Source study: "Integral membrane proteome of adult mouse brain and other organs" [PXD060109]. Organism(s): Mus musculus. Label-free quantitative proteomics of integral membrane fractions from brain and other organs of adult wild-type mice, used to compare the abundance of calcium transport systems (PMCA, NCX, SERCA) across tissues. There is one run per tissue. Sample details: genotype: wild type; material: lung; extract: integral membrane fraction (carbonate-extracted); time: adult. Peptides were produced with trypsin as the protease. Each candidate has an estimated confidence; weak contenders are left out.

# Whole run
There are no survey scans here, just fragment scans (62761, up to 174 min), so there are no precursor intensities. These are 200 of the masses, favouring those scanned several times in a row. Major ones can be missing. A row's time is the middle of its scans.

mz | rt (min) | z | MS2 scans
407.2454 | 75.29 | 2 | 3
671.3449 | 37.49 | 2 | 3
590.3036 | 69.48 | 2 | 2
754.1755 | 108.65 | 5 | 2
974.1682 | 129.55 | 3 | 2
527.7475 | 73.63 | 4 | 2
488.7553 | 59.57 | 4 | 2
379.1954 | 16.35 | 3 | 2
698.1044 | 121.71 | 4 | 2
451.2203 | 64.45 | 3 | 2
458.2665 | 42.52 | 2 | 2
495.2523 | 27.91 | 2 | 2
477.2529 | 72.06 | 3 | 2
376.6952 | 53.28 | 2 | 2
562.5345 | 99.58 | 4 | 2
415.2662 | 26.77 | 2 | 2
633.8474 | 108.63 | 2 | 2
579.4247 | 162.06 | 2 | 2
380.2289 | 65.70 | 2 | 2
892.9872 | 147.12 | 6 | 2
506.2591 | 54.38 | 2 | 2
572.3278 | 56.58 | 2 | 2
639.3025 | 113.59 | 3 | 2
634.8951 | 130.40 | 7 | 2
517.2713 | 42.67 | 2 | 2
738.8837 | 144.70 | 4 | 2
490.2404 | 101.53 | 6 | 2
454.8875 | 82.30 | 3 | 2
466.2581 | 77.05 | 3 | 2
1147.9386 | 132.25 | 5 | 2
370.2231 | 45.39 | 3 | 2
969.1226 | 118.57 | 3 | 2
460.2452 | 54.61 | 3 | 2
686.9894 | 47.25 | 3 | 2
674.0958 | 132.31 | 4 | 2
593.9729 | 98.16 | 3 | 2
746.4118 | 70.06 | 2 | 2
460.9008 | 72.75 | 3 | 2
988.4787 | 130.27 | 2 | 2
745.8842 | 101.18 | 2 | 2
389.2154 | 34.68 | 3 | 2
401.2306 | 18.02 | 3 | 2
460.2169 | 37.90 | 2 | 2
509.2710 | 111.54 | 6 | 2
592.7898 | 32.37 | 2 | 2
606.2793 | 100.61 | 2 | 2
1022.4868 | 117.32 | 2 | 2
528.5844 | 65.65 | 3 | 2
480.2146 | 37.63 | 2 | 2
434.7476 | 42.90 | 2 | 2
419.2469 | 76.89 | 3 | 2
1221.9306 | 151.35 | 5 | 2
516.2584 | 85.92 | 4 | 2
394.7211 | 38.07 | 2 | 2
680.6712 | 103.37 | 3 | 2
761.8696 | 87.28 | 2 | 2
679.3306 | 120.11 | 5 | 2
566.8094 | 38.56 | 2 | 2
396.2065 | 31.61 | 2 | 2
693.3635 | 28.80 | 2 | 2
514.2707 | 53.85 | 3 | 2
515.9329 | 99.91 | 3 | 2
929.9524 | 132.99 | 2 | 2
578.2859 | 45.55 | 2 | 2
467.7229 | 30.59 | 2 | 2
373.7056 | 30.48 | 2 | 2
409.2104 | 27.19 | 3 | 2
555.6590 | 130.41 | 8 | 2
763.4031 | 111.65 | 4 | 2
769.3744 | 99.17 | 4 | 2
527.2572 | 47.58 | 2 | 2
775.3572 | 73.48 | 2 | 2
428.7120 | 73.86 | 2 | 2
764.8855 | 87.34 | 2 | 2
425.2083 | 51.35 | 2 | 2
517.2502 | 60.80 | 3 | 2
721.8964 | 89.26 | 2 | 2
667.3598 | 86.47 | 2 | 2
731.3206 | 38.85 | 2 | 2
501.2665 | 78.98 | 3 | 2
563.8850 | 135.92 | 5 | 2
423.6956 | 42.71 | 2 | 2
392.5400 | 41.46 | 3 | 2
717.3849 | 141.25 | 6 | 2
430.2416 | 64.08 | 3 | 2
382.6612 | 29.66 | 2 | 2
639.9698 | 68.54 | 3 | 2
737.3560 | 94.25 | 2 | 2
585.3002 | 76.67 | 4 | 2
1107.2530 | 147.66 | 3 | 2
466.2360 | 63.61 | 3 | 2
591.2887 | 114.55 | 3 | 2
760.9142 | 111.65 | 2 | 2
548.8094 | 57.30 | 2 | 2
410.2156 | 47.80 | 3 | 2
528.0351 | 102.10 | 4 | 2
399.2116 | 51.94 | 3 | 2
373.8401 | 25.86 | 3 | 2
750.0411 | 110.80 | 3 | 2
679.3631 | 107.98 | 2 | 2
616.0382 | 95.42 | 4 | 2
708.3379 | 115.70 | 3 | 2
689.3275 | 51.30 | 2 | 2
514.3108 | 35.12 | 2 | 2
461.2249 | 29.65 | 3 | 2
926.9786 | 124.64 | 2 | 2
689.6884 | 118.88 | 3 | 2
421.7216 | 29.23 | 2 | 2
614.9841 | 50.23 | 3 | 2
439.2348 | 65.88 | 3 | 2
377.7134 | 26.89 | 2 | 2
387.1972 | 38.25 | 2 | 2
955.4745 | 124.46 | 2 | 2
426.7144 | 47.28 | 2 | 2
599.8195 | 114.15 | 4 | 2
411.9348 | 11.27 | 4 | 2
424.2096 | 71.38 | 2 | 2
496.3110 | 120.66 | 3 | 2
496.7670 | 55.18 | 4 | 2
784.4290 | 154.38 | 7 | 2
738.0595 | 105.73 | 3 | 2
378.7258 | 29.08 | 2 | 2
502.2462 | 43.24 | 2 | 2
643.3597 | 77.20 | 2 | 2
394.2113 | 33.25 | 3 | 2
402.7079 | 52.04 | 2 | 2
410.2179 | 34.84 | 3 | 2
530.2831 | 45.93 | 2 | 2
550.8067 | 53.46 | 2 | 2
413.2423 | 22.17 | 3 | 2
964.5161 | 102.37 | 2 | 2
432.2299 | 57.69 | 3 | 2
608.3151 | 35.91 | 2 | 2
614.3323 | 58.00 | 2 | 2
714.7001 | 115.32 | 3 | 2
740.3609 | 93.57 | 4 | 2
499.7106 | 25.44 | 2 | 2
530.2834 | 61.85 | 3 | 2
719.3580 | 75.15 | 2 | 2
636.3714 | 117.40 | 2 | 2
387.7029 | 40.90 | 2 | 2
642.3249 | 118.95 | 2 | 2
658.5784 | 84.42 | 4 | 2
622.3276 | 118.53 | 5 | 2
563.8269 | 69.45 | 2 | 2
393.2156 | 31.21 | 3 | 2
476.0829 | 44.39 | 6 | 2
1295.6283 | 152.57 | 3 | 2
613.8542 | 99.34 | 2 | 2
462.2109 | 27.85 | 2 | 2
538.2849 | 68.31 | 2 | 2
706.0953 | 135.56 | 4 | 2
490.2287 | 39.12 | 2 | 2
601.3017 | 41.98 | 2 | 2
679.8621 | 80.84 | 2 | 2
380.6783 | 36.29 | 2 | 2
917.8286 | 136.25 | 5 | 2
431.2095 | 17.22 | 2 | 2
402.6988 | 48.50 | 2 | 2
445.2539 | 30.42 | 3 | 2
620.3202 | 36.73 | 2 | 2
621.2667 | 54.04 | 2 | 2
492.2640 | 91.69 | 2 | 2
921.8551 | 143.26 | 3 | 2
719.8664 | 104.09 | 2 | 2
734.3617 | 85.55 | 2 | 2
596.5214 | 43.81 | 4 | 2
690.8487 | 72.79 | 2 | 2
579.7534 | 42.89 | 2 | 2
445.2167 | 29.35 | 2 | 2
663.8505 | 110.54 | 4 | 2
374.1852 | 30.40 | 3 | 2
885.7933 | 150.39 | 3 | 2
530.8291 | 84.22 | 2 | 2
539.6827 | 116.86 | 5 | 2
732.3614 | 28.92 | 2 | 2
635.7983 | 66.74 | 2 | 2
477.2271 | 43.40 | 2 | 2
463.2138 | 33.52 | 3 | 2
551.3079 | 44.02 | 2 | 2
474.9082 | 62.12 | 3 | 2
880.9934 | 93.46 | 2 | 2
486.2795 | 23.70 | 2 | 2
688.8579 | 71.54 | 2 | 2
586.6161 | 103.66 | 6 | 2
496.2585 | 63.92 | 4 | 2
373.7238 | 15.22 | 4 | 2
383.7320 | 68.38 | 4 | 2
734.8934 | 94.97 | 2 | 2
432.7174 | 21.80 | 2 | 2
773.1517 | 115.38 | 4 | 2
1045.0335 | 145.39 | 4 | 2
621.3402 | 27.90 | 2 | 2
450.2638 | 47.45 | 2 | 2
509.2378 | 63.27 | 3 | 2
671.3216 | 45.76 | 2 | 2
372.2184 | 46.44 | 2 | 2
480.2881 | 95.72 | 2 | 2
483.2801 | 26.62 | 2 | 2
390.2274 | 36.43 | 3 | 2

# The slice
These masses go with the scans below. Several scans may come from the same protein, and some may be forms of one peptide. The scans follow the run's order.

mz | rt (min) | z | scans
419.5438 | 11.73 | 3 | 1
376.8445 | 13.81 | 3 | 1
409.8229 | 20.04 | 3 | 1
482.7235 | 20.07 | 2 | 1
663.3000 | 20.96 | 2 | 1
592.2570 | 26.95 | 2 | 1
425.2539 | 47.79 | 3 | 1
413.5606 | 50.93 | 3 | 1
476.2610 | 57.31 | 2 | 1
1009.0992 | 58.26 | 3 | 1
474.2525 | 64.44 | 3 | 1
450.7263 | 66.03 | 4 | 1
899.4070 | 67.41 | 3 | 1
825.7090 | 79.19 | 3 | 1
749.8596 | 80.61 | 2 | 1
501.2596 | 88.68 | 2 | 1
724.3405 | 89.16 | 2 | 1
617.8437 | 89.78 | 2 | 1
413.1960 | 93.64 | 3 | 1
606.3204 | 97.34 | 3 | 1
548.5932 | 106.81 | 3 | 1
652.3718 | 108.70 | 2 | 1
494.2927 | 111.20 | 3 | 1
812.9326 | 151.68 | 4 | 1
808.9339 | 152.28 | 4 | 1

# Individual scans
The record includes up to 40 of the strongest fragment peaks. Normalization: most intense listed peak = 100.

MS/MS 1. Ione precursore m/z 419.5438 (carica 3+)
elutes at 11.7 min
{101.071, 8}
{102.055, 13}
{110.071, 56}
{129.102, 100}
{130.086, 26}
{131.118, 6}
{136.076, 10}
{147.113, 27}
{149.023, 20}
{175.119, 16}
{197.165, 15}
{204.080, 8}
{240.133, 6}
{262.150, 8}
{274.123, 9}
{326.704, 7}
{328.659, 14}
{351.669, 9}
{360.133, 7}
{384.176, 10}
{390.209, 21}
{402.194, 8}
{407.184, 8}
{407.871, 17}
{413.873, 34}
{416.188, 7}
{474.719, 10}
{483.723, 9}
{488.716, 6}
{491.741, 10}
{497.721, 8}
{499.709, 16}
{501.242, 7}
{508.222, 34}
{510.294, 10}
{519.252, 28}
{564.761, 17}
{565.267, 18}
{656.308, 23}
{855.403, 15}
Ranked matches:
* KIC[+57.0215]AQHEQSR (prob. 0.99)
Protein: Platelet-activating factor acetylhydrolase 2, cytoplasmic (Pafah2, Q8VDG7)
Peak identities: 101.071 = imm(Q) | 102.055 = imm(E) | 110.071 = imm(H) | 175.119 = y1 | 262.150 = y2 | 274.123 = int(IC[+57.0215]) | 328.659 = y5++ | 360.133 = int(C[+57.0215]AQ) | 384.176 = y6-NH3++ | 390.209 = y3 | 413.873 = prec-NH3+++ | 499.709 = y8-NH3++ | 501.242 = y4-H2O | 508.222 = y8++ | 519.252 = y4 | 564.761 = y9++ | 565.267 = y9++ M+1 | 656.308 = y5 | 855.403 = y7

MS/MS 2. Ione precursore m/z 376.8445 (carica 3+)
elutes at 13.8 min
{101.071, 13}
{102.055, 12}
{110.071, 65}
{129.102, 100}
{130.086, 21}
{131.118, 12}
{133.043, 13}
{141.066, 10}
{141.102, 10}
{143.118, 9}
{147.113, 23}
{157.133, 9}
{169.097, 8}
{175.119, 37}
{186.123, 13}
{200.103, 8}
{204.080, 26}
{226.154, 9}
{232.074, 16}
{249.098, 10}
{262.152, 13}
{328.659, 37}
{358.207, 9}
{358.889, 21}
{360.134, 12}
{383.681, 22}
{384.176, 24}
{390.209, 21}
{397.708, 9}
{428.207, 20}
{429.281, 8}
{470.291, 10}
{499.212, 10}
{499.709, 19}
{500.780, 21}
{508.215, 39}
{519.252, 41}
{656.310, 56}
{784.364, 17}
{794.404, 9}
Against scan 1, the neutral mass is about 128.10 Da lighter. Shared peaks include scan 1's y1, y2, y3, y4, y5 and y5++.
Ranked matches:
* IC[+57.0215]AQHEQSR (prob. 0.99)
Protein: Platelet-activating factor acetylhydrolase 2, cytoplasmic (Pafah2, Q8VDG7)
Peak identities: 101.071 = imm(Q) | 102.055 = imm(E) | 110.071 = imm(H) | 133.043 = imm(C(cam)) | 175.119 = y1 | 200.103 = int(AQ) | 204.080 = int(C[+57.0215]A-CO) | 232.074 = int(C[+57.0215]A) | 262.152 = y2 | 328.659 = y5++ | 360.134 = int(C[+57.0215]AQ) | 383.681 = y6-H2O++ | 384.176 = y6-NH3++ | 390.209 = y3 | 428.207 = y7++ | 499.212 = y8-H2O++ | 499.709 = y8-NH3++ | 519.252 = y4 | 656.310 = y5 | 784.364 = y6

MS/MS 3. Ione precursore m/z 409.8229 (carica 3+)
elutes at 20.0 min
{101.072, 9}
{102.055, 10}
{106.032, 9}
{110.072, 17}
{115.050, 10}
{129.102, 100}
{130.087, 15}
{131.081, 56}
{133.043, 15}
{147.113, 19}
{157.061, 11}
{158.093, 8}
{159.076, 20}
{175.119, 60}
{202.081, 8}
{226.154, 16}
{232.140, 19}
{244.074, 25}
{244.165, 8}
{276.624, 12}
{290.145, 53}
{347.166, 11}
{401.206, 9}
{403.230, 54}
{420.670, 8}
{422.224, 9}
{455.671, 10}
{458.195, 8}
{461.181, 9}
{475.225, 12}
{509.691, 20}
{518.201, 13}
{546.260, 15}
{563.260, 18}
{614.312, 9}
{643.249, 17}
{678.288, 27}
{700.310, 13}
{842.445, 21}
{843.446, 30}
Ranked matches: unidentified

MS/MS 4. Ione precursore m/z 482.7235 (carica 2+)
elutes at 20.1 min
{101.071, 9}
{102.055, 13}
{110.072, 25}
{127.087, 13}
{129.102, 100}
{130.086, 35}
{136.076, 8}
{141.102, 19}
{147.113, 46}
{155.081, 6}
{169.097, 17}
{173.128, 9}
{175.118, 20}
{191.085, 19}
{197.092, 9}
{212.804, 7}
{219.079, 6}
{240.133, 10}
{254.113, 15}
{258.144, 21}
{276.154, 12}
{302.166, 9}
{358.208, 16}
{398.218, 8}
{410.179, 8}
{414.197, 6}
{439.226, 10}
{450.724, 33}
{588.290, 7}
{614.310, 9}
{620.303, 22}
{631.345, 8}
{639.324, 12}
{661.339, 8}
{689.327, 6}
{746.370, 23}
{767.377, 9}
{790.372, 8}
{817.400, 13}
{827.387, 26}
Ranked matches:
* M[+15.9949]ADQNLEK (prob. 0.99)
Protein: Vesicle transport protein USE1 (Use1, Q9CQ56)
Peak identities: 101.071 = imm(Q) | 102.055 = imm(E) | 129.102 = y1-H2O | 130.086 = y1-NH3 | 147.113 = y1 | 155.081 = b2-CH4SO | 191.085 = a2 | 219.079 = b2 | 258.144 = y2-H2O | 276.154 = y2 | 450.724 = prec-CH4SO++ | 614.310 = y5-NH3 | 631.345 = y5 | 746.370 = y6 | 817.400 = y7

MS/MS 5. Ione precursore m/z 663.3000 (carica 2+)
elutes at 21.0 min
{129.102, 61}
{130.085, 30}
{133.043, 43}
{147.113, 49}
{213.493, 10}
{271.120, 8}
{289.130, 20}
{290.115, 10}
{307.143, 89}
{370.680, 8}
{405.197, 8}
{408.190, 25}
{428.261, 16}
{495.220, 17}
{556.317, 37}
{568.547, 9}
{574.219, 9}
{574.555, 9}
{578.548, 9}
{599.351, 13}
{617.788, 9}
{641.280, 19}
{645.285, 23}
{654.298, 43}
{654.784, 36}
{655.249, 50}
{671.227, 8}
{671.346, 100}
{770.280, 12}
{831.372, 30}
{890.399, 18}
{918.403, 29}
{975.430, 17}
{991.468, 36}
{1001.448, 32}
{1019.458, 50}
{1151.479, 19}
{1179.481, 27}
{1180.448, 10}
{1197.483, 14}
Ranked matches:
* RGTIQDC[+57.0215]STC[+57.0215]K (prob. 0.99)
Protein: Integrin alpha-1 (Itga1, Q3V3R4)
Peak identities: 129.102 = y1-H2O | 130.085 = y1-NH3 | 133.043 = imm(C(cam)) | 147.113 = y1 | 289.130 = y2-H2O | 290.115 = y2-NH3 | 307.143 = y2 | 408.190 = y3 | 428.261 = b4 | 495.220 = y4 | 556.317 = b5 | 654.298 = prec-H2O++ | 654.784 = prec-NH3++ | 655.249 = y5 | 671.346 = b6 | 770.280 = y6 | 831.372 = b7 | 918.403 = b8 | 1001.448 = b9-H2O | 1019.458 = b9 | 1151.479 = y10-H2O | 1179.481 = b10

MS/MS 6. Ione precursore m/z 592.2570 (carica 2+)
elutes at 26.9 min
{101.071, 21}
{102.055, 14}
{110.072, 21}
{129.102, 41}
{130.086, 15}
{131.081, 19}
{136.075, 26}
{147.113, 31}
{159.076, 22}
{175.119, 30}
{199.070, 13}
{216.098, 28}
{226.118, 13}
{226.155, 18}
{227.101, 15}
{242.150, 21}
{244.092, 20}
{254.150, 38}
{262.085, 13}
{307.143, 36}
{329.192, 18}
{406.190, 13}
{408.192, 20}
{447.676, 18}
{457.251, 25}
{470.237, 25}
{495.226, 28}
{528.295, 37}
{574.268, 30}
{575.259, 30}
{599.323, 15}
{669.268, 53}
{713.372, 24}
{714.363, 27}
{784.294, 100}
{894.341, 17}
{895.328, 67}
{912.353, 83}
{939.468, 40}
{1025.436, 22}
Compared with scan 5, the neutral mass is about 142.09 Da lighter. The peaks in common include that scan's y1, y2, y3 and y4.
Ranked matches:
* GTIQDC[+71.0371]STC[+57.0215]K (prob. 0.90)
Protein: Integrin alpha-1 (Itga1, Q3V3R4)
Peak identities: 101.071 = imm(Q) | 129.102 = y1-H2O | 130.086 = y1-NH3 | 131.081 = a2 | 147.113 = y1 | 159.076 = b2 | 216.098 = int(QD-CO) | 242.150 = int(IQ) | 244.092 = int(QD) | 254.150 = b3-H2O | 262.085 = int(C[+71.0371]S) | 307.143 = y2 | 408.192 = y3 | 447.676 = y7-H2O++ | 495.226 = y4 | 669.268 = y5 | 784.294 = y6 | 894.341 = y7-H2O | 895.328 = y7-NH3 | 912.353 = y7 | 1025.436 = y8

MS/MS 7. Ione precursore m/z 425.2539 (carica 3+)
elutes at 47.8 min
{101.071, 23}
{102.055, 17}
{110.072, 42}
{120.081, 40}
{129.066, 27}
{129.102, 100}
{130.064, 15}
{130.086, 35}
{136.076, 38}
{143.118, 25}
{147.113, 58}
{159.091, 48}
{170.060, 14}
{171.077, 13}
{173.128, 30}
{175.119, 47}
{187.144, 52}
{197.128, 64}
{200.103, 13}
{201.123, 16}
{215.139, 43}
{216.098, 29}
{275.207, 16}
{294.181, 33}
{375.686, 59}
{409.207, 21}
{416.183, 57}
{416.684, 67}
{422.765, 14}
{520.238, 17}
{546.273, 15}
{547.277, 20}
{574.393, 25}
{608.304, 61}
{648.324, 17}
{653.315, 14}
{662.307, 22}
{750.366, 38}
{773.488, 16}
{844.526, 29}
Ranked matches:
* TNTLAAQSVIKK (prob. 0.99)
Protein: Vesicle transport protein USE1 (Use1, Q9CQ56)
Peak identities: 101.071 = imm(Q) | 129.102 = y1-H2O | 130.086 = y1-NH3 | 147.113 = y1 | 216.098 = b2 | 275.207 = y2 | 422.765 = y8++ | 574.393 = y5 | 773.488 = y7 | 844.526 = y8

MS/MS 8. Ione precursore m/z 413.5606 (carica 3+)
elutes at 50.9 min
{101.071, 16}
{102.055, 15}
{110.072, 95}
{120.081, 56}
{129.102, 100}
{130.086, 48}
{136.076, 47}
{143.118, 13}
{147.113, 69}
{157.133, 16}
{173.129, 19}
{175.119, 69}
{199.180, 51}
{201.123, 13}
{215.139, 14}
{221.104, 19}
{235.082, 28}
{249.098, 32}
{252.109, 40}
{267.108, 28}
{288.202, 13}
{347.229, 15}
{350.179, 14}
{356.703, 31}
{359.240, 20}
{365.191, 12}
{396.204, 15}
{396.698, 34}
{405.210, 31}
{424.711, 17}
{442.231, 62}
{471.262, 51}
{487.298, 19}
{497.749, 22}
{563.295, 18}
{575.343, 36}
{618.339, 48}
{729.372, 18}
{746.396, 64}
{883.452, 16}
Ranked matches:
* IIEHQMQALR (prob. 0.99)
Protein: Acyl-coenzyme A oxidase-like protein (Acoxl, Q9DBS4)
Peak identities: 101.071 = imm(Q) | 102.055 = imm(E) | 110.072 = imm(H) | 175.119 = y1 | 199.180 = a2 | 288.202 = y2 | 359.240 = y3 | 365.191 = y6-NH3++ | 442.231 = y7++ | 487.298 = y4 | 497.749 = y8-H2O++ | 563.295 = y9++ | 618.339 = y5 | 729.372 = y6-NH3 | 746.396 = y6 | 883.452 = y7

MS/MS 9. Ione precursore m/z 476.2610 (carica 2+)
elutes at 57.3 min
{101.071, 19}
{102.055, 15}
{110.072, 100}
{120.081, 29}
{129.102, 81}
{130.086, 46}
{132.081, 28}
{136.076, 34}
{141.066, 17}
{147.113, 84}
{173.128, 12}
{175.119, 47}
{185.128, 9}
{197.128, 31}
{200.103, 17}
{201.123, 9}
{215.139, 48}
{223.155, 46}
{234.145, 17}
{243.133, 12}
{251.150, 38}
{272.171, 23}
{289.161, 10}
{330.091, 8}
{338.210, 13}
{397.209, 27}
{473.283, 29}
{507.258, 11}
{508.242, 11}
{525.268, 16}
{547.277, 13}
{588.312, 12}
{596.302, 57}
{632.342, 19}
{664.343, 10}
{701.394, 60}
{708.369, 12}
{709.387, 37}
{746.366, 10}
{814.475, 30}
Ranked matches:
* ELLAQYSK (prob. 0.99)
Protein: Acyl-coenzyme A oxidase-like protein (Acoxl, Q9DBS4)
Peak identities: 101.071 = imm(Q) | 102.055 = a1 | 129.102 = y1-H2O | 130.086 = y1-NH3 | 136.076 = imm(Y) | 147.113 = y1 | 215.139 = a2 | 234.145 = y2 | 243.133 = b2 | 338.210 = b3-H2O | 397.209 = y3 | 507.258 = y4-H2O | 508.242 = y4-NH3 | 525.268 = y4 | 596.302 = y5 | 709.387 = y6

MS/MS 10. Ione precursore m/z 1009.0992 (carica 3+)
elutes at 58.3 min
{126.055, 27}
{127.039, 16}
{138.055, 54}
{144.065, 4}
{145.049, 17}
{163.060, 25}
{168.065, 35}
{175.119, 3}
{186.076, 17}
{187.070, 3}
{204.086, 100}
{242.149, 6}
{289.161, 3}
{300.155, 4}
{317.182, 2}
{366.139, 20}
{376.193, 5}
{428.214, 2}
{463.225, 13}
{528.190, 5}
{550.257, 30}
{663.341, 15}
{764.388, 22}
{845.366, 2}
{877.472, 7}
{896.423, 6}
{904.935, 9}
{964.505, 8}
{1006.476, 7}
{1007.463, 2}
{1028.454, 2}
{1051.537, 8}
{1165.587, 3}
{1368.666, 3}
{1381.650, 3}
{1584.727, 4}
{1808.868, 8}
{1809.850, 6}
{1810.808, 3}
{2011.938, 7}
Ranked matches:
* GELQSEN[+1216.4229]SSLTLSSSNR (prob. 0.90)
Protein: Integrin alpha-1 (Itga1, Q3V3R4)
Peak identities: 138.055 = ox HexNAc fragment | 144.065 = ox HexNAc fragment | 168.065 = ox HexNAc-2H2O | 175.119 = y1 | 186.076 = ox HexNAc-H2O | 187.070 = b2 | 204.086 = ox HexNAc | 242.149 = int(LQ) | 289.161 = y2 | 300.155 = b3 | 366.139 = ox HexHexNAc | 376.193 = y3 | 428.214 = b4 | 463.225 = y4 | 528.190 = ox Hex2HexNAc | 550.257 = y5 | 663.341 = y6 | 764.388 = y7 | 845.366 = b8 | 877.472 = y8 | 904.935 = Y0++ | 964.505 = y9 | 1006.476 = Y1++ | 1028.454 = b10-NH3 | 1051.537 = y10 | 1165.587 = y11 | 1381.650 = y13 | 1808.868 = Y0 | 2011.938 = Y1

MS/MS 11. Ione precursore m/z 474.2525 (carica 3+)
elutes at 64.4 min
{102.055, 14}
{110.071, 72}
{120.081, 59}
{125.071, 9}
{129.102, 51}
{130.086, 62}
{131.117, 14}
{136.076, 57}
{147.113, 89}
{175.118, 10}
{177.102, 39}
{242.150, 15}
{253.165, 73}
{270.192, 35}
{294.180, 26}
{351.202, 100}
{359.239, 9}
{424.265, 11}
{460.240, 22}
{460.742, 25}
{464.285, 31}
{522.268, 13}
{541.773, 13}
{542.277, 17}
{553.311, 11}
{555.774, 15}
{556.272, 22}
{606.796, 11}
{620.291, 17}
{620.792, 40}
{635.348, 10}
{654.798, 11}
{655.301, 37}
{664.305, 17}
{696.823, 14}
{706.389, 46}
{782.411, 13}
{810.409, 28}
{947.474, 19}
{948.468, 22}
Ranked matches:
* HPWLGASNQALAR (prob. 0.45)
* KPNFEVGSSSQLK (prob. 0.10)
Different peptides fit this precursor.
Protein: Eosinophil peroxidase (Epx, P49290), if the peptide is right
Peak identities under the best match: 110.071 = imm(H) | 175.118 = y1 | 359.239 = y3
Further peaks fit a co-eluting peptide: IRPGEQEHYESTIGFK [z=4] - 147.113 = y1 | 270.192 = b2 | 294.180 = y2 | 351.202 = y3 | 424.265 = b4 | 464.285 = y4 | 553.311 = b5 | 810.409 = b7 | 947.474 = b8

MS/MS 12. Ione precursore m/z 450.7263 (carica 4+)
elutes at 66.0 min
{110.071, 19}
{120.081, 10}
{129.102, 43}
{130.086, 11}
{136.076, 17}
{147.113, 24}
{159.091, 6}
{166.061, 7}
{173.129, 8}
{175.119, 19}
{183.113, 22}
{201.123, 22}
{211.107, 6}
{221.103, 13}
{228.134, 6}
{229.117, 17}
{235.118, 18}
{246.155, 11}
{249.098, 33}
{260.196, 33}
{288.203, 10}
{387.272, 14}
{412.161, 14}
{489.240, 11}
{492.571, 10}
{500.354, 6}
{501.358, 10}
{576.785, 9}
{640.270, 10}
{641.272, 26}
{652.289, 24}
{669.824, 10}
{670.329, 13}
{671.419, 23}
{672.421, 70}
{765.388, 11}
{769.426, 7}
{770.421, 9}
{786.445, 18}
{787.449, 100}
Ranked matches:
* LNPHWSGDKLYNEAR (prob. 0.99)
Protein: Eosinophil peroxidase (Epx, P49290)
Peak identities: 110.071 = imm(H) | 136.076 = imm(Y) | 159.091 = imm(W) | 175.119 = y1 | 211.107 = b2-NH3 | 228.134 = b2 | 246.155 = y2 | 489.240 = y4 | 492.571 = y12+++ | 576.785 = y10++ | 669.824 = y11++ | 670.329 = y11++ M+1 | 765.388 = y6

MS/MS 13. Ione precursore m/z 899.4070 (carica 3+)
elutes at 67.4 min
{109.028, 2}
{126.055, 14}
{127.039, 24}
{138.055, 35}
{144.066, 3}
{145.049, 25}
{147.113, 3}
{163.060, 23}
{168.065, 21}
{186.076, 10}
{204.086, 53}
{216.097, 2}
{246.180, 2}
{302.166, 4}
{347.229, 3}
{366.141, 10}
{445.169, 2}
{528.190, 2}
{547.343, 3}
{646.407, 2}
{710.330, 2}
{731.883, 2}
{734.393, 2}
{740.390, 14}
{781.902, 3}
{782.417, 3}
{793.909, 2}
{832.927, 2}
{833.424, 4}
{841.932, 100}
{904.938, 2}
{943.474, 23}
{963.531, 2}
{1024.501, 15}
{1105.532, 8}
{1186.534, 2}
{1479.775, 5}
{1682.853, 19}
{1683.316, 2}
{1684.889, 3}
Ranked matches:
* SQNDKFN[+1216.4229]VSLTVK (prob. 0.90)
Protein: Integrin alpha-1 (Itga1, Q3V3R4)
Peak identities: 138.055 = ox HexNAc fragment | 144.066 = ox HexNAc fragment | 147.113 = y1 | 168.065 = ox HexNAc-2H2O | 186.076 = ox HexNAc-H2O | 204.086 = ox HexNAc | 216.097 = b2 | 246.180 = y2 | 347.229 = y3 | 366.141 = ox HexHexNAc | 445.169 = b4 | 528.190 = ox Hex2HexNAc | 547.343 = y5 | 646.407 = y6 | 740.390 = Y0++ | 841.932 = Y1++ | 943.474 = Y2++ | 1024.501 = Y3++ | 1105.532 = Y4++ | 1186.534 = Y5++ | 1479.775 = Y0 | 1682.853 = Y1

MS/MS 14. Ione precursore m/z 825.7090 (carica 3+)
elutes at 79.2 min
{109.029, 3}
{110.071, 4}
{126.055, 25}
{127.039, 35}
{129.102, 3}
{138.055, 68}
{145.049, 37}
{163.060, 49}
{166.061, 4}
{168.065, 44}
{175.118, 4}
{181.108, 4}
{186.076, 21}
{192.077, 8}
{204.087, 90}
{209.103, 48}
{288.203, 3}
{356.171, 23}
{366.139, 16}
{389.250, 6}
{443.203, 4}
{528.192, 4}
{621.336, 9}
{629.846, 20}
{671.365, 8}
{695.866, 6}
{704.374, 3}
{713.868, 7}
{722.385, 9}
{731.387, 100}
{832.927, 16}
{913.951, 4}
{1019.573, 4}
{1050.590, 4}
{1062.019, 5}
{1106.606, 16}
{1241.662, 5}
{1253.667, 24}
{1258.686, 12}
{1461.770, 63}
Ranked matches:
* AHFSSLN[+1216.4229]LTIR (prob. 0.90)
Protein: Integrin alpha-1 (Itga1, Q3V3R4)
Peak identities: 110.071 = imm(H) | 138.055 = ox HexNAc fragment | 168.065 = ox HexNAc-2H2O | 175.118 = y1 | 181.108 = a2 | 186.076 = ox HexNAc-H2O | 204.087 = ox HexNAc | 209.103 = b2 | 288.203 = y2 | 356.171 = b3 | 366.139 = ox HexHexNAc | 389.250 = y3 | 443.203 = b4 | 528.192 = ox Hex2HexNAc | 629.846 = Y0++ | 731.387 = Y1++ | 832.927 = Y2++ | 913.951 = Y3++ | 1050.590 = y9 | 1258.686 = Y0 | 1461.770 = Y1

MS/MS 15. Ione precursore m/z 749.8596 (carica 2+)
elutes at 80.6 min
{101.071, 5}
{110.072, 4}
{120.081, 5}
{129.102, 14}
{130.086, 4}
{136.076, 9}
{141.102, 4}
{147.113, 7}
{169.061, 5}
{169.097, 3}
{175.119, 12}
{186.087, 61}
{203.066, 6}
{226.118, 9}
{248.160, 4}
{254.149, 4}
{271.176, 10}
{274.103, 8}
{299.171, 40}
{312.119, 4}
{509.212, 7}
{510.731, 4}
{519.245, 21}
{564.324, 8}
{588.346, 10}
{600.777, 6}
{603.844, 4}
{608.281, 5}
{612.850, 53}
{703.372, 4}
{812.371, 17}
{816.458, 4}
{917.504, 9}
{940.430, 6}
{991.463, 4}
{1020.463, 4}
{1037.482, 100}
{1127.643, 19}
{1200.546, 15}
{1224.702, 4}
Ranked matches:
* ANIYPQGFVSC[+57.0215]SR (prob. 0.99)
Protein: Eosinophil peroxidase (Epx, P49290)
Peak identities: 101.071 = imm(Q) | 120.081 = imm(F) | 136.076 = imm(Y) | 169.061 = b2-NH3 | 175.119 = y1 | 186.087 = b2 | 226.118 = int(PQ) | 271.176 = a3 | 299.171 = b3 | 509.212 = y4 | 510.731 = y9-NH3++ | 519.245 = y9++ | 600.777 = y10++ | 608.281 = y5 | 812.371 = y7 | 940.430 = y8 | 1020.463 = y9-NH3 | 1037.482 = y9 | 1200.546 = y10

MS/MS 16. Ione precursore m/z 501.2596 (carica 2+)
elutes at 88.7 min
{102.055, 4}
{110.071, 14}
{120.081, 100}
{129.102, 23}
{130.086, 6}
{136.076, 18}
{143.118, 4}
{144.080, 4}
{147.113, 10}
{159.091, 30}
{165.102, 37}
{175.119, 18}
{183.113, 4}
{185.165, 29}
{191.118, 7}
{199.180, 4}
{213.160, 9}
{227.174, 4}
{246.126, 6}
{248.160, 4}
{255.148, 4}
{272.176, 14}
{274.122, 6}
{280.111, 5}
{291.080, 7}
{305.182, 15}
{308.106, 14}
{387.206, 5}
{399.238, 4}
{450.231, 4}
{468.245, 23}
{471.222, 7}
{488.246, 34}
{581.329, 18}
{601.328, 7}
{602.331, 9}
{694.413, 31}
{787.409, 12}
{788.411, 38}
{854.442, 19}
Ranked matches:
* FC[+57.0215]LLYGTK (prob. 0.99)
Protein: Acyl-coenzyme A oxidase-like protein (Acoxl, Q9DBS4)
Peak identities: 120.081 = imm(F) | 129.102 = y1-H2O | 130.086 = y1-NH3 | 136.076 = imm(Y) | 147.113 = y1 | 199.180 = int(LL-CO) | 227.174 = int(LL) | 246.126 = int(C[+57.0215]L-CO) | 248.160 = y2 | 274.122 = int(C[+57.0215]L) | 280.111 = a2 | 305.182 = y3 | 308.106 = b2 | 387.206 = int(C[+57.0215]LL) | 450.231 = y4-H2O | 468.245 = y4 | 581.329 = y5 | 694.413 = y6 | 854.442 = y7
Further peaks fit a co-eluting peptide: LVWIPSER [z=2] - 175.119 = y1 | 213.160 = b2 | 399.238 = b3 | 488.246 = y4 | 601.328 = y5 | 787.409 = y6

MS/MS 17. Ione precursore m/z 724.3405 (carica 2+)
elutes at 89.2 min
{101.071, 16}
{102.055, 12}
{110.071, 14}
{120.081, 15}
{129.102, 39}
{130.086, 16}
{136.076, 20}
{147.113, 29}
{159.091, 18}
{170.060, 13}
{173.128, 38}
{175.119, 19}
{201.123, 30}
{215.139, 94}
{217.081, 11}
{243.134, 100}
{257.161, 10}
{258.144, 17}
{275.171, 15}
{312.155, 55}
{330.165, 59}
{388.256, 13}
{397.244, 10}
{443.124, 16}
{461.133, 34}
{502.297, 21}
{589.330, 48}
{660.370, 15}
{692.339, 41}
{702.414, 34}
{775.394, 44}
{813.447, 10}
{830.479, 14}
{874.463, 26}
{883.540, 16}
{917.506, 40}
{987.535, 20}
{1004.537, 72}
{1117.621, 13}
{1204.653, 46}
Ranked matches:
* [-17.0265]-QDSM[+15.9949]LVDELRDK (prob. 0.90)
Protein: Eosinophil peroxidase (Epx, P49290)
Peak identities: 101.071 = imm(Q) | 102.055 = imm(E) | 129.102 = y1-H2O | 130.086 = y1-NH3 | 147.113 = y1 | 443.124 = b4-H2O | 461.133 = b4 | 660.370 = y5 | 692.339 = prec-CH4SO++ | 775.394 = y6 | 874.463 = y7
Further peaks fit a co-eluting peptide: IESLSSQLSNLQK [z=2] - 243.134 = b2 | 275.171 = y2 | 330.165 = b3 | 388.256 = y3 | 502.297 = y4 | 589.330 = y5 | 702.414 = y6 | 917.506 = y8 | 1004.537 = y9 | 1117.621 = y10 | 1204.653 = y11

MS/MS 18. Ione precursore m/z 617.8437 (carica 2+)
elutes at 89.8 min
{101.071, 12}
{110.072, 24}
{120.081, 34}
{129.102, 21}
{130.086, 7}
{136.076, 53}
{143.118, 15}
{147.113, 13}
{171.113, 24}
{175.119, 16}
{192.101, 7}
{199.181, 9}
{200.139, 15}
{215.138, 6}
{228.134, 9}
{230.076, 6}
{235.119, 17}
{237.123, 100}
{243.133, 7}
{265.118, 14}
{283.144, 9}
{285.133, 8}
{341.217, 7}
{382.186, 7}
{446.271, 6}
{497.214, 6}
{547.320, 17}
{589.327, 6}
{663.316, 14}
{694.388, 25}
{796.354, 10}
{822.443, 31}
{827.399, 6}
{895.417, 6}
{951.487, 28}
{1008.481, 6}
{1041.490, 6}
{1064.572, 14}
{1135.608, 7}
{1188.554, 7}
Ranked matches:
* VALEQFTTAVR (prob. 0.99)
Protein: Acyl-coenzyme A oxidase-like protein (Acoxl, Q9DBS4)
Peak identities: 101.071 = imm(Q) | 120.081 = imm(F) | 143.118 = a2 | 171.113 = b2 | 175.119 = y1 | 446.271 = y4 | 547.320 = y5 | 694.388 = y6 | 822.443 = y7 | 951.487 = y8 | 1064.572 = y9 | 1135.608 = y10

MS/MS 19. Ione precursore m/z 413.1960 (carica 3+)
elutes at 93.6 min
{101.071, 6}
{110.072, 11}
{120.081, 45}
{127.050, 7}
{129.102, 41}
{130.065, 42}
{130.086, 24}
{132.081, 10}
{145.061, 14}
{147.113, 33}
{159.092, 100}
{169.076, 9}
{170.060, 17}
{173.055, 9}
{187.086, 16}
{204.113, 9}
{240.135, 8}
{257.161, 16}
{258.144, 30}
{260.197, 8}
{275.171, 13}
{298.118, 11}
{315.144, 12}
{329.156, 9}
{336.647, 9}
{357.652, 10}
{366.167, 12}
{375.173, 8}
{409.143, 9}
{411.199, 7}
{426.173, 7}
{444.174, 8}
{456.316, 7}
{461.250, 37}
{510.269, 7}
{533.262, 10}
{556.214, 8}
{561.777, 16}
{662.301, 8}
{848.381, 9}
Ranked matches:
* DGDRFWWQK (prob. 0.99)
Protein: Eosinophil peroxidase (Epx, P49290)
Peak identities: 101.071 = imm(Q) | 120.081 = imm(F) | 129.102 = y1-H2O | 130.086 = y1-NH3 | 145.061 = a2 | 147.113 = y1 | 159.092 = imm(W) | 173.055 = b2 | 257.161 = y2-H2O | 258.144 = y2-NH3 | 275.171 = y2 | 315.144 = int(WQ) | 329.156 = int(GDR) | 426.173 = b4-H2O | 461.250 = y3 | 533.262 = y7++ | 561.777 = y8++

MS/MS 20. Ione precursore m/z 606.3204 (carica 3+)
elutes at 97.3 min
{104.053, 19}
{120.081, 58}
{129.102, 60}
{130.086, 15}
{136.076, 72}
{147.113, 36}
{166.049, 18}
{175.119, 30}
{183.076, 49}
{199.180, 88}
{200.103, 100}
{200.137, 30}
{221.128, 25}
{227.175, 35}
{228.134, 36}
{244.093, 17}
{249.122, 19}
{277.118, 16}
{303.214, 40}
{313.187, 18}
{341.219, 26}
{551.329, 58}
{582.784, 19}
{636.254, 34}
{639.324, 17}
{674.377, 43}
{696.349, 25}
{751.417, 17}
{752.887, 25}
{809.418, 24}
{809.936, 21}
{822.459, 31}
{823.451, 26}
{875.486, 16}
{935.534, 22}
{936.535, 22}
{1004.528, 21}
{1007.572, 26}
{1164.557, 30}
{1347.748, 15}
Ranked matches:
* AQLLNLC[+57.0215]ESVKDDALK (prob. 0.99)
Protein: Acyl-coenzyme A oxidase-like protein (Acoxl, Q9DBS4)
Peak identities: 129.102 = y1-H2O | 130.086 = y1-NH3 | 147.113 = y1 | 183.076 = b2-NH3 | 200.103 = b2 | 313.187 = b3 | 341.219 = int(LLN) | 582.784 = y10++ | 639.324 = y11++ | 696.349 = y12++ | 752.887 = y13++ | 875.486 = y8 | 1004.528 = y9 | 1164.557 = y10

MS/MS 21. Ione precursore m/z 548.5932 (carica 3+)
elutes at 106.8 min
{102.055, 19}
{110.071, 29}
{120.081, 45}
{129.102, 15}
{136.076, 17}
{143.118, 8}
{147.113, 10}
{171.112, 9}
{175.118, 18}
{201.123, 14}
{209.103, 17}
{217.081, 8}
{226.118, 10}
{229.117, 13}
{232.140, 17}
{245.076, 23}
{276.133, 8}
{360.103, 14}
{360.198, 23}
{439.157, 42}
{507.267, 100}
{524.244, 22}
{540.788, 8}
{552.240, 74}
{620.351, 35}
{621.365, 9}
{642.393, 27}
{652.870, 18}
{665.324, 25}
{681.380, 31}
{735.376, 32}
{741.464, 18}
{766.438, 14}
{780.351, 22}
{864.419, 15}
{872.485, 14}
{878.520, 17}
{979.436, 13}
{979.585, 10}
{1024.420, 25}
Ranked matches:
* HADDILDEDIFQGR (prob. 0.99)
Protein: Acyl-coenzyme A oxidase-like protein (Acoxl, Q9DBS4)
Peak identities: 102.055 = imm(E) | 110.071 = imm(H) | 120.081 = imm(F) | 175.118 = y1 | 201.123 = int(DI-CO) | 209.103 = b2 | 217.081 = int(DE-CO) | 229.117 = int(DI) | 232.140 = y2 | 245.076 = int(DE) | 276.133 = int(FQ) | 360.103 = int(DED) | 360.198 = y3 | 439.157 = b4 | 507.267 = y4 | 524.244 = a5 | 552.240 = b5 | 620.351 = y5 | 665.324 = b6 | 735.376 = y6 | 780.351 = b7 | 864.419 = y7 | 1024.420 = b9

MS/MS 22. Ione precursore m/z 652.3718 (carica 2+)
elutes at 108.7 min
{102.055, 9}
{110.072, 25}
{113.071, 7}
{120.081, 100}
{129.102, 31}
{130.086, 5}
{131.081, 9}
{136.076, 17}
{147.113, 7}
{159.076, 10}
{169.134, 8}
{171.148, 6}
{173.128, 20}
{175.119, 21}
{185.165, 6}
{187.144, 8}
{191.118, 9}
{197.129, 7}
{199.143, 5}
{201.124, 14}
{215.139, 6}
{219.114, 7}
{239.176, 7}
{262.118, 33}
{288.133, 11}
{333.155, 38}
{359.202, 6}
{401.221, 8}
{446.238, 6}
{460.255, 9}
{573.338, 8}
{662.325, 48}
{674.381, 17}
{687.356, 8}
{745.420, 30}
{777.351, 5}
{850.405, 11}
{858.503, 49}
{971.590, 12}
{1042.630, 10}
Ranked matches:
* FNAILATLTPSR (prob. 0.99)
Protein: Acyl-coenzyme A oxidase-like protein (Acoxl, Q9DBS4)
Peak identities: 120.081 = imm(F) | 175.119 = y1 | 187.144 = int(TL-CO) | 197.129 = int(TL-H2O) | 215.139 = int(TL) | 262.118 = b2 | 333.155 = b3 | 359.202 = y3 | 446.238 = b4 | 460.255 = y4 | 573.338 = y5 | 674.381 = y6 | 745.420 = y7 | 858.503 = y8 | 971.590 = y9 | 1042.630 = y10

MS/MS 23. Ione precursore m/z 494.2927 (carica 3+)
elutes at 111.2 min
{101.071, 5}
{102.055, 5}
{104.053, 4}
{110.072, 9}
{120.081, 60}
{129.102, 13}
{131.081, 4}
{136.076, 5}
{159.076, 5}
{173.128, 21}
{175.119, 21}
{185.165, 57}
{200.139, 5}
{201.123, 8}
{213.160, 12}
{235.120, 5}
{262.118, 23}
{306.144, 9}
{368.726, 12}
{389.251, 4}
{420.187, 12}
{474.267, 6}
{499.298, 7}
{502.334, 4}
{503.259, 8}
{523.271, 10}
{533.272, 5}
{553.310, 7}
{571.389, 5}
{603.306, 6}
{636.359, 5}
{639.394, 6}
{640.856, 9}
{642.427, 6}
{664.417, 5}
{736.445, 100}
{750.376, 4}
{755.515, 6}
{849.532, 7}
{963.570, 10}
Ranked matches:
* VISAFNIPHITIR (prob. 0.99)
Protein: Acyl-coenzyme A oxidase-like protein (Acoxl, Q9DBS4)
Peak identities: 110.072 = imm(H) | 120.081 = imm(F) | 131.081 = int(SA-CO) | 159.076 = int(SA) | 173.128 = int(IS-CO) | 175.119 = y1 | 185.165 = a2 | 201.123 = int(IS) | 213.160 = b2 | 235.120 = int(PH) | 262.118 = int(FN) | 306.144 = int(SAF) | 368.726 = y6++ | 389.251 = y3 | 420.187 = int(SAFN) | 502.334 = y4 | 639.394 = y5 | 736.445 = y6 | 849.532 = y7 | 963.570 = y8

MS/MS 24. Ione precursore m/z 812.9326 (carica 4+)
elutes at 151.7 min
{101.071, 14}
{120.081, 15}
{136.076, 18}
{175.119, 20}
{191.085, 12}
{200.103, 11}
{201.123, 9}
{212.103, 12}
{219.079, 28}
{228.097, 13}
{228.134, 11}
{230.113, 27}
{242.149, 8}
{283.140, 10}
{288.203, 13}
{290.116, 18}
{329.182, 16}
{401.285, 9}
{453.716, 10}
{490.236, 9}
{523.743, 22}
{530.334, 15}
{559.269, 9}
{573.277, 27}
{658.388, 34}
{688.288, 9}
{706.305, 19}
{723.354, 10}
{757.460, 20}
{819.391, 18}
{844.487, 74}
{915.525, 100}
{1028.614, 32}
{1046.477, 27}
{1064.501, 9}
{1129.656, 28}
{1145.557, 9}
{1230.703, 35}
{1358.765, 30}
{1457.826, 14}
Ranked matches:
* M[+15.9949]AASLSELSGTVAQTVTQVQTTLASVQELLR (prob. 0.99)
Protein: Peroxisomal membrane protein PEX14 (Pex14, Q9R0A0)
Peak identities: 101.071 = imm(Q) | 175.119 = y1 | 191.085 = a2 | 200.103 = int(AQ) | 201.123 = int(SL) | 212.103 = int(QT-H2O) | 219.079 = b2 | 228.134 = int(QV) | 230.113 = int(QT) | 288.203 = y2 | 290.116 = b3 | 329.182 = int(QTV) | 401.285 = y3 | 490.236 = b5 | 530.334 = y4 | 658.388 = y5 | 688.288 = b7-H2O | 706.305 = b7 | 757.460 = y6 | 819.391 = b8 | 844.487 = y7 | 915.525 = y8 | 1028.614 = y9 | 1046.477 = b11-H2O | 1064.501 = b11 | 1129.656 = y10 | 1145.557 = b12-H2O | 1230.703 = y11 | 1358.765 = y12 | 1457.826 = y13

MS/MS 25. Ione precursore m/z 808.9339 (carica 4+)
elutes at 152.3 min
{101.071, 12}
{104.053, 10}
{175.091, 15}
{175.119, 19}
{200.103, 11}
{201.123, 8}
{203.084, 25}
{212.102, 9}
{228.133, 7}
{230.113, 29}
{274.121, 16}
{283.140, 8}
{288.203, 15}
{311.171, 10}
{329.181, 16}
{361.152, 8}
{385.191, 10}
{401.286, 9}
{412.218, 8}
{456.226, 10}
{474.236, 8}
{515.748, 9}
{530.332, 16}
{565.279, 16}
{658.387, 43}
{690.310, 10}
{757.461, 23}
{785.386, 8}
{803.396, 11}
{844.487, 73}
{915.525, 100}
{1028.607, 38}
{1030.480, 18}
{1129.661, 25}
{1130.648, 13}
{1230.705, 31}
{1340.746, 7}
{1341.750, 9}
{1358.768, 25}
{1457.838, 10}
Relative to scan 24, this peptide measures about 15.99 Da lighter. Shared peaks include that scan's y6, y7, y8, y9, y10, y11, y12 and y13. Moved by the same mass: scan 24's b2 to 203.084, b3 to 274.121, b5 to 474.236, b7 to 690.310, b8 to 803.396.
Ranked matches:
* MAASLSELSGTVAQTVTQVQTTLASVQELLR (prob. 0.99)
Protein: Peroxisomal membrane protein PEX14 (Pex14, Q9R0A0)
Peak identities: 101.071 = imm(Q) | 104.053 = imm(M) | 175.091 = a2 | 175.119 = y1 | 200.103 = int(AQ) | 201.123 = int(SL) | 203.084 = b2 | 212.102 = int(QT-H2O) | 228.133 = int(QV) | 230.113 = int(QT) | 274.121 = b3 | 288.203 = y2 | 311.171 = int(QTV-H2O) | 329.181 = int(QTV) | 361.152 = b4 | 401.286 = y3 | 456.226 = b5-H2O | 474.236 = b5 | 530.332 = y4 | 658.387 = y5 | 690.310 = b7 | 757.461 = y6 | 785.386 = b8-H2O | 803.396 = b8 | 844.487 = y7 | 915.525 = y8 | 1028.607 = y9 | 1030.480 = b11-H2O | 1129.661 = y10 | 1230.705 = y11 | 1340.746 = y12-H2O | 1341.750 = y12-NH3 | 1358.768 = y12 | 1457.838 = y13

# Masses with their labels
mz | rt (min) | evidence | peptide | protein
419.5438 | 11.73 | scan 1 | KIC[+57.0215]AQHEQSR | Pafah2
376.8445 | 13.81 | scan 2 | IC[+57.0215]AQHEQSR | Pafah2
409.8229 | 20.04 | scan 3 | unlabelled | -
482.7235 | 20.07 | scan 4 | M[+15.9949]ADQNLEK | Use1
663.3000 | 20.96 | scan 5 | RGTIQDC[+57.0215]STC[+57.0215]K | Itga1
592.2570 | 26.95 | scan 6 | GTIQDC[+71.0371]STC[+57.0215]K | Itga1
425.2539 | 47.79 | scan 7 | TNTLAAQSVIKK | Use1
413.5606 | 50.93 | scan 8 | IIEHQMQALR | Acoxl
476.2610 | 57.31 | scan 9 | ELLAQYSK | Acoxl
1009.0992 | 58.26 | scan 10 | GELQSEN[+1216.4229]SSLTLSSSNR | Itga1
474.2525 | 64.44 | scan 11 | HPWLGASNQALAR (only a guess) | Epx, if the peptide is right
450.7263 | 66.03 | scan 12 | LNPHWSGDKLYNEAR | Epx
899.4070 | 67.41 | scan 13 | SQNDKFN[+1216.4229]VSLTVK | Itga1
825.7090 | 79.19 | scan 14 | AHFSSLN[+1216.4229]LTIR | Itga1
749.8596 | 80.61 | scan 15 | ANIYPQGFVSC[+57.0215]SR | Epx
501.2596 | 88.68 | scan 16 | FC[+57.0215]LLYGTK | Acoxl
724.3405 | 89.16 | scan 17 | [-17.0265]-QDSM[+15.9949]LVDELRDK | Epx
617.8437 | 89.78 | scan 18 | VALEQFTTAVR | Acoxl
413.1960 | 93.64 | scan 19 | DGDRFWWQK | Epx
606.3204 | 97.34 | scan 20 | AQLLNLC[+57.0215]ESVKDDALK | Acoxl
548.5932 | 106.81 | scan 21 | HADDILDEDIFQGR | Acoxl
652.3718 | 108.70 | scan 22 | FNAILATLTPSR | Acoxl
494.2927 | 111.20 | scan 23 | VISAFNIPHITIR | Acoxl
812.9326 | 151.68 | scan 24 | M[+15.9949]AASLSELSGTVAQTVTQVQTTLASVQELLR | Pex14
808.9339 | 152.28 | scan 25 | MAASLSELSGTVAQTVTQVQTTLASVQELLR | Pex14

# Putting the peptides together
- Scans 1 and 2: 2 peptides of Platelet-activating factor acetylhydrolase 2, cytoplasmic (Pafah2, Q8VDG7). These scans cover residues 294-303 of its 390 residues.
- Scans 4 and 7: 2 peptides of Vesicle transport protein USE1 (Use1, Q9CQ56). These scans cover residues 196-207 and 218-225 of its 270 residues.
- Scans 5, 6, 10, 13 and 14: 5 peptides of Integrin alpha-1 (Itga1, Q3V3R4). These scans cover residues 833-845, 1056-1066 and 1096-1123 of its 1179 residues.
- Scans 8, 9, 16, 18, 20, 21, 22 and 23: 8 peptides of Acyl-coenzyme A oxidase-like protein (Acoxl, Q9DBS4). These scans cover residues 254-265, 303-312, 329-342, 414-421, 513-523, 537-544 and 569-597 of its 632 residues.
- Scans 12, 15, 17 and 19: 4 peptides of Eosinophil peroxidase (Epx, P49290). These scans cover residues 406-420, 533-544, 647-655 and 692-704 of its 716 residues. Scan 11 may belong here too.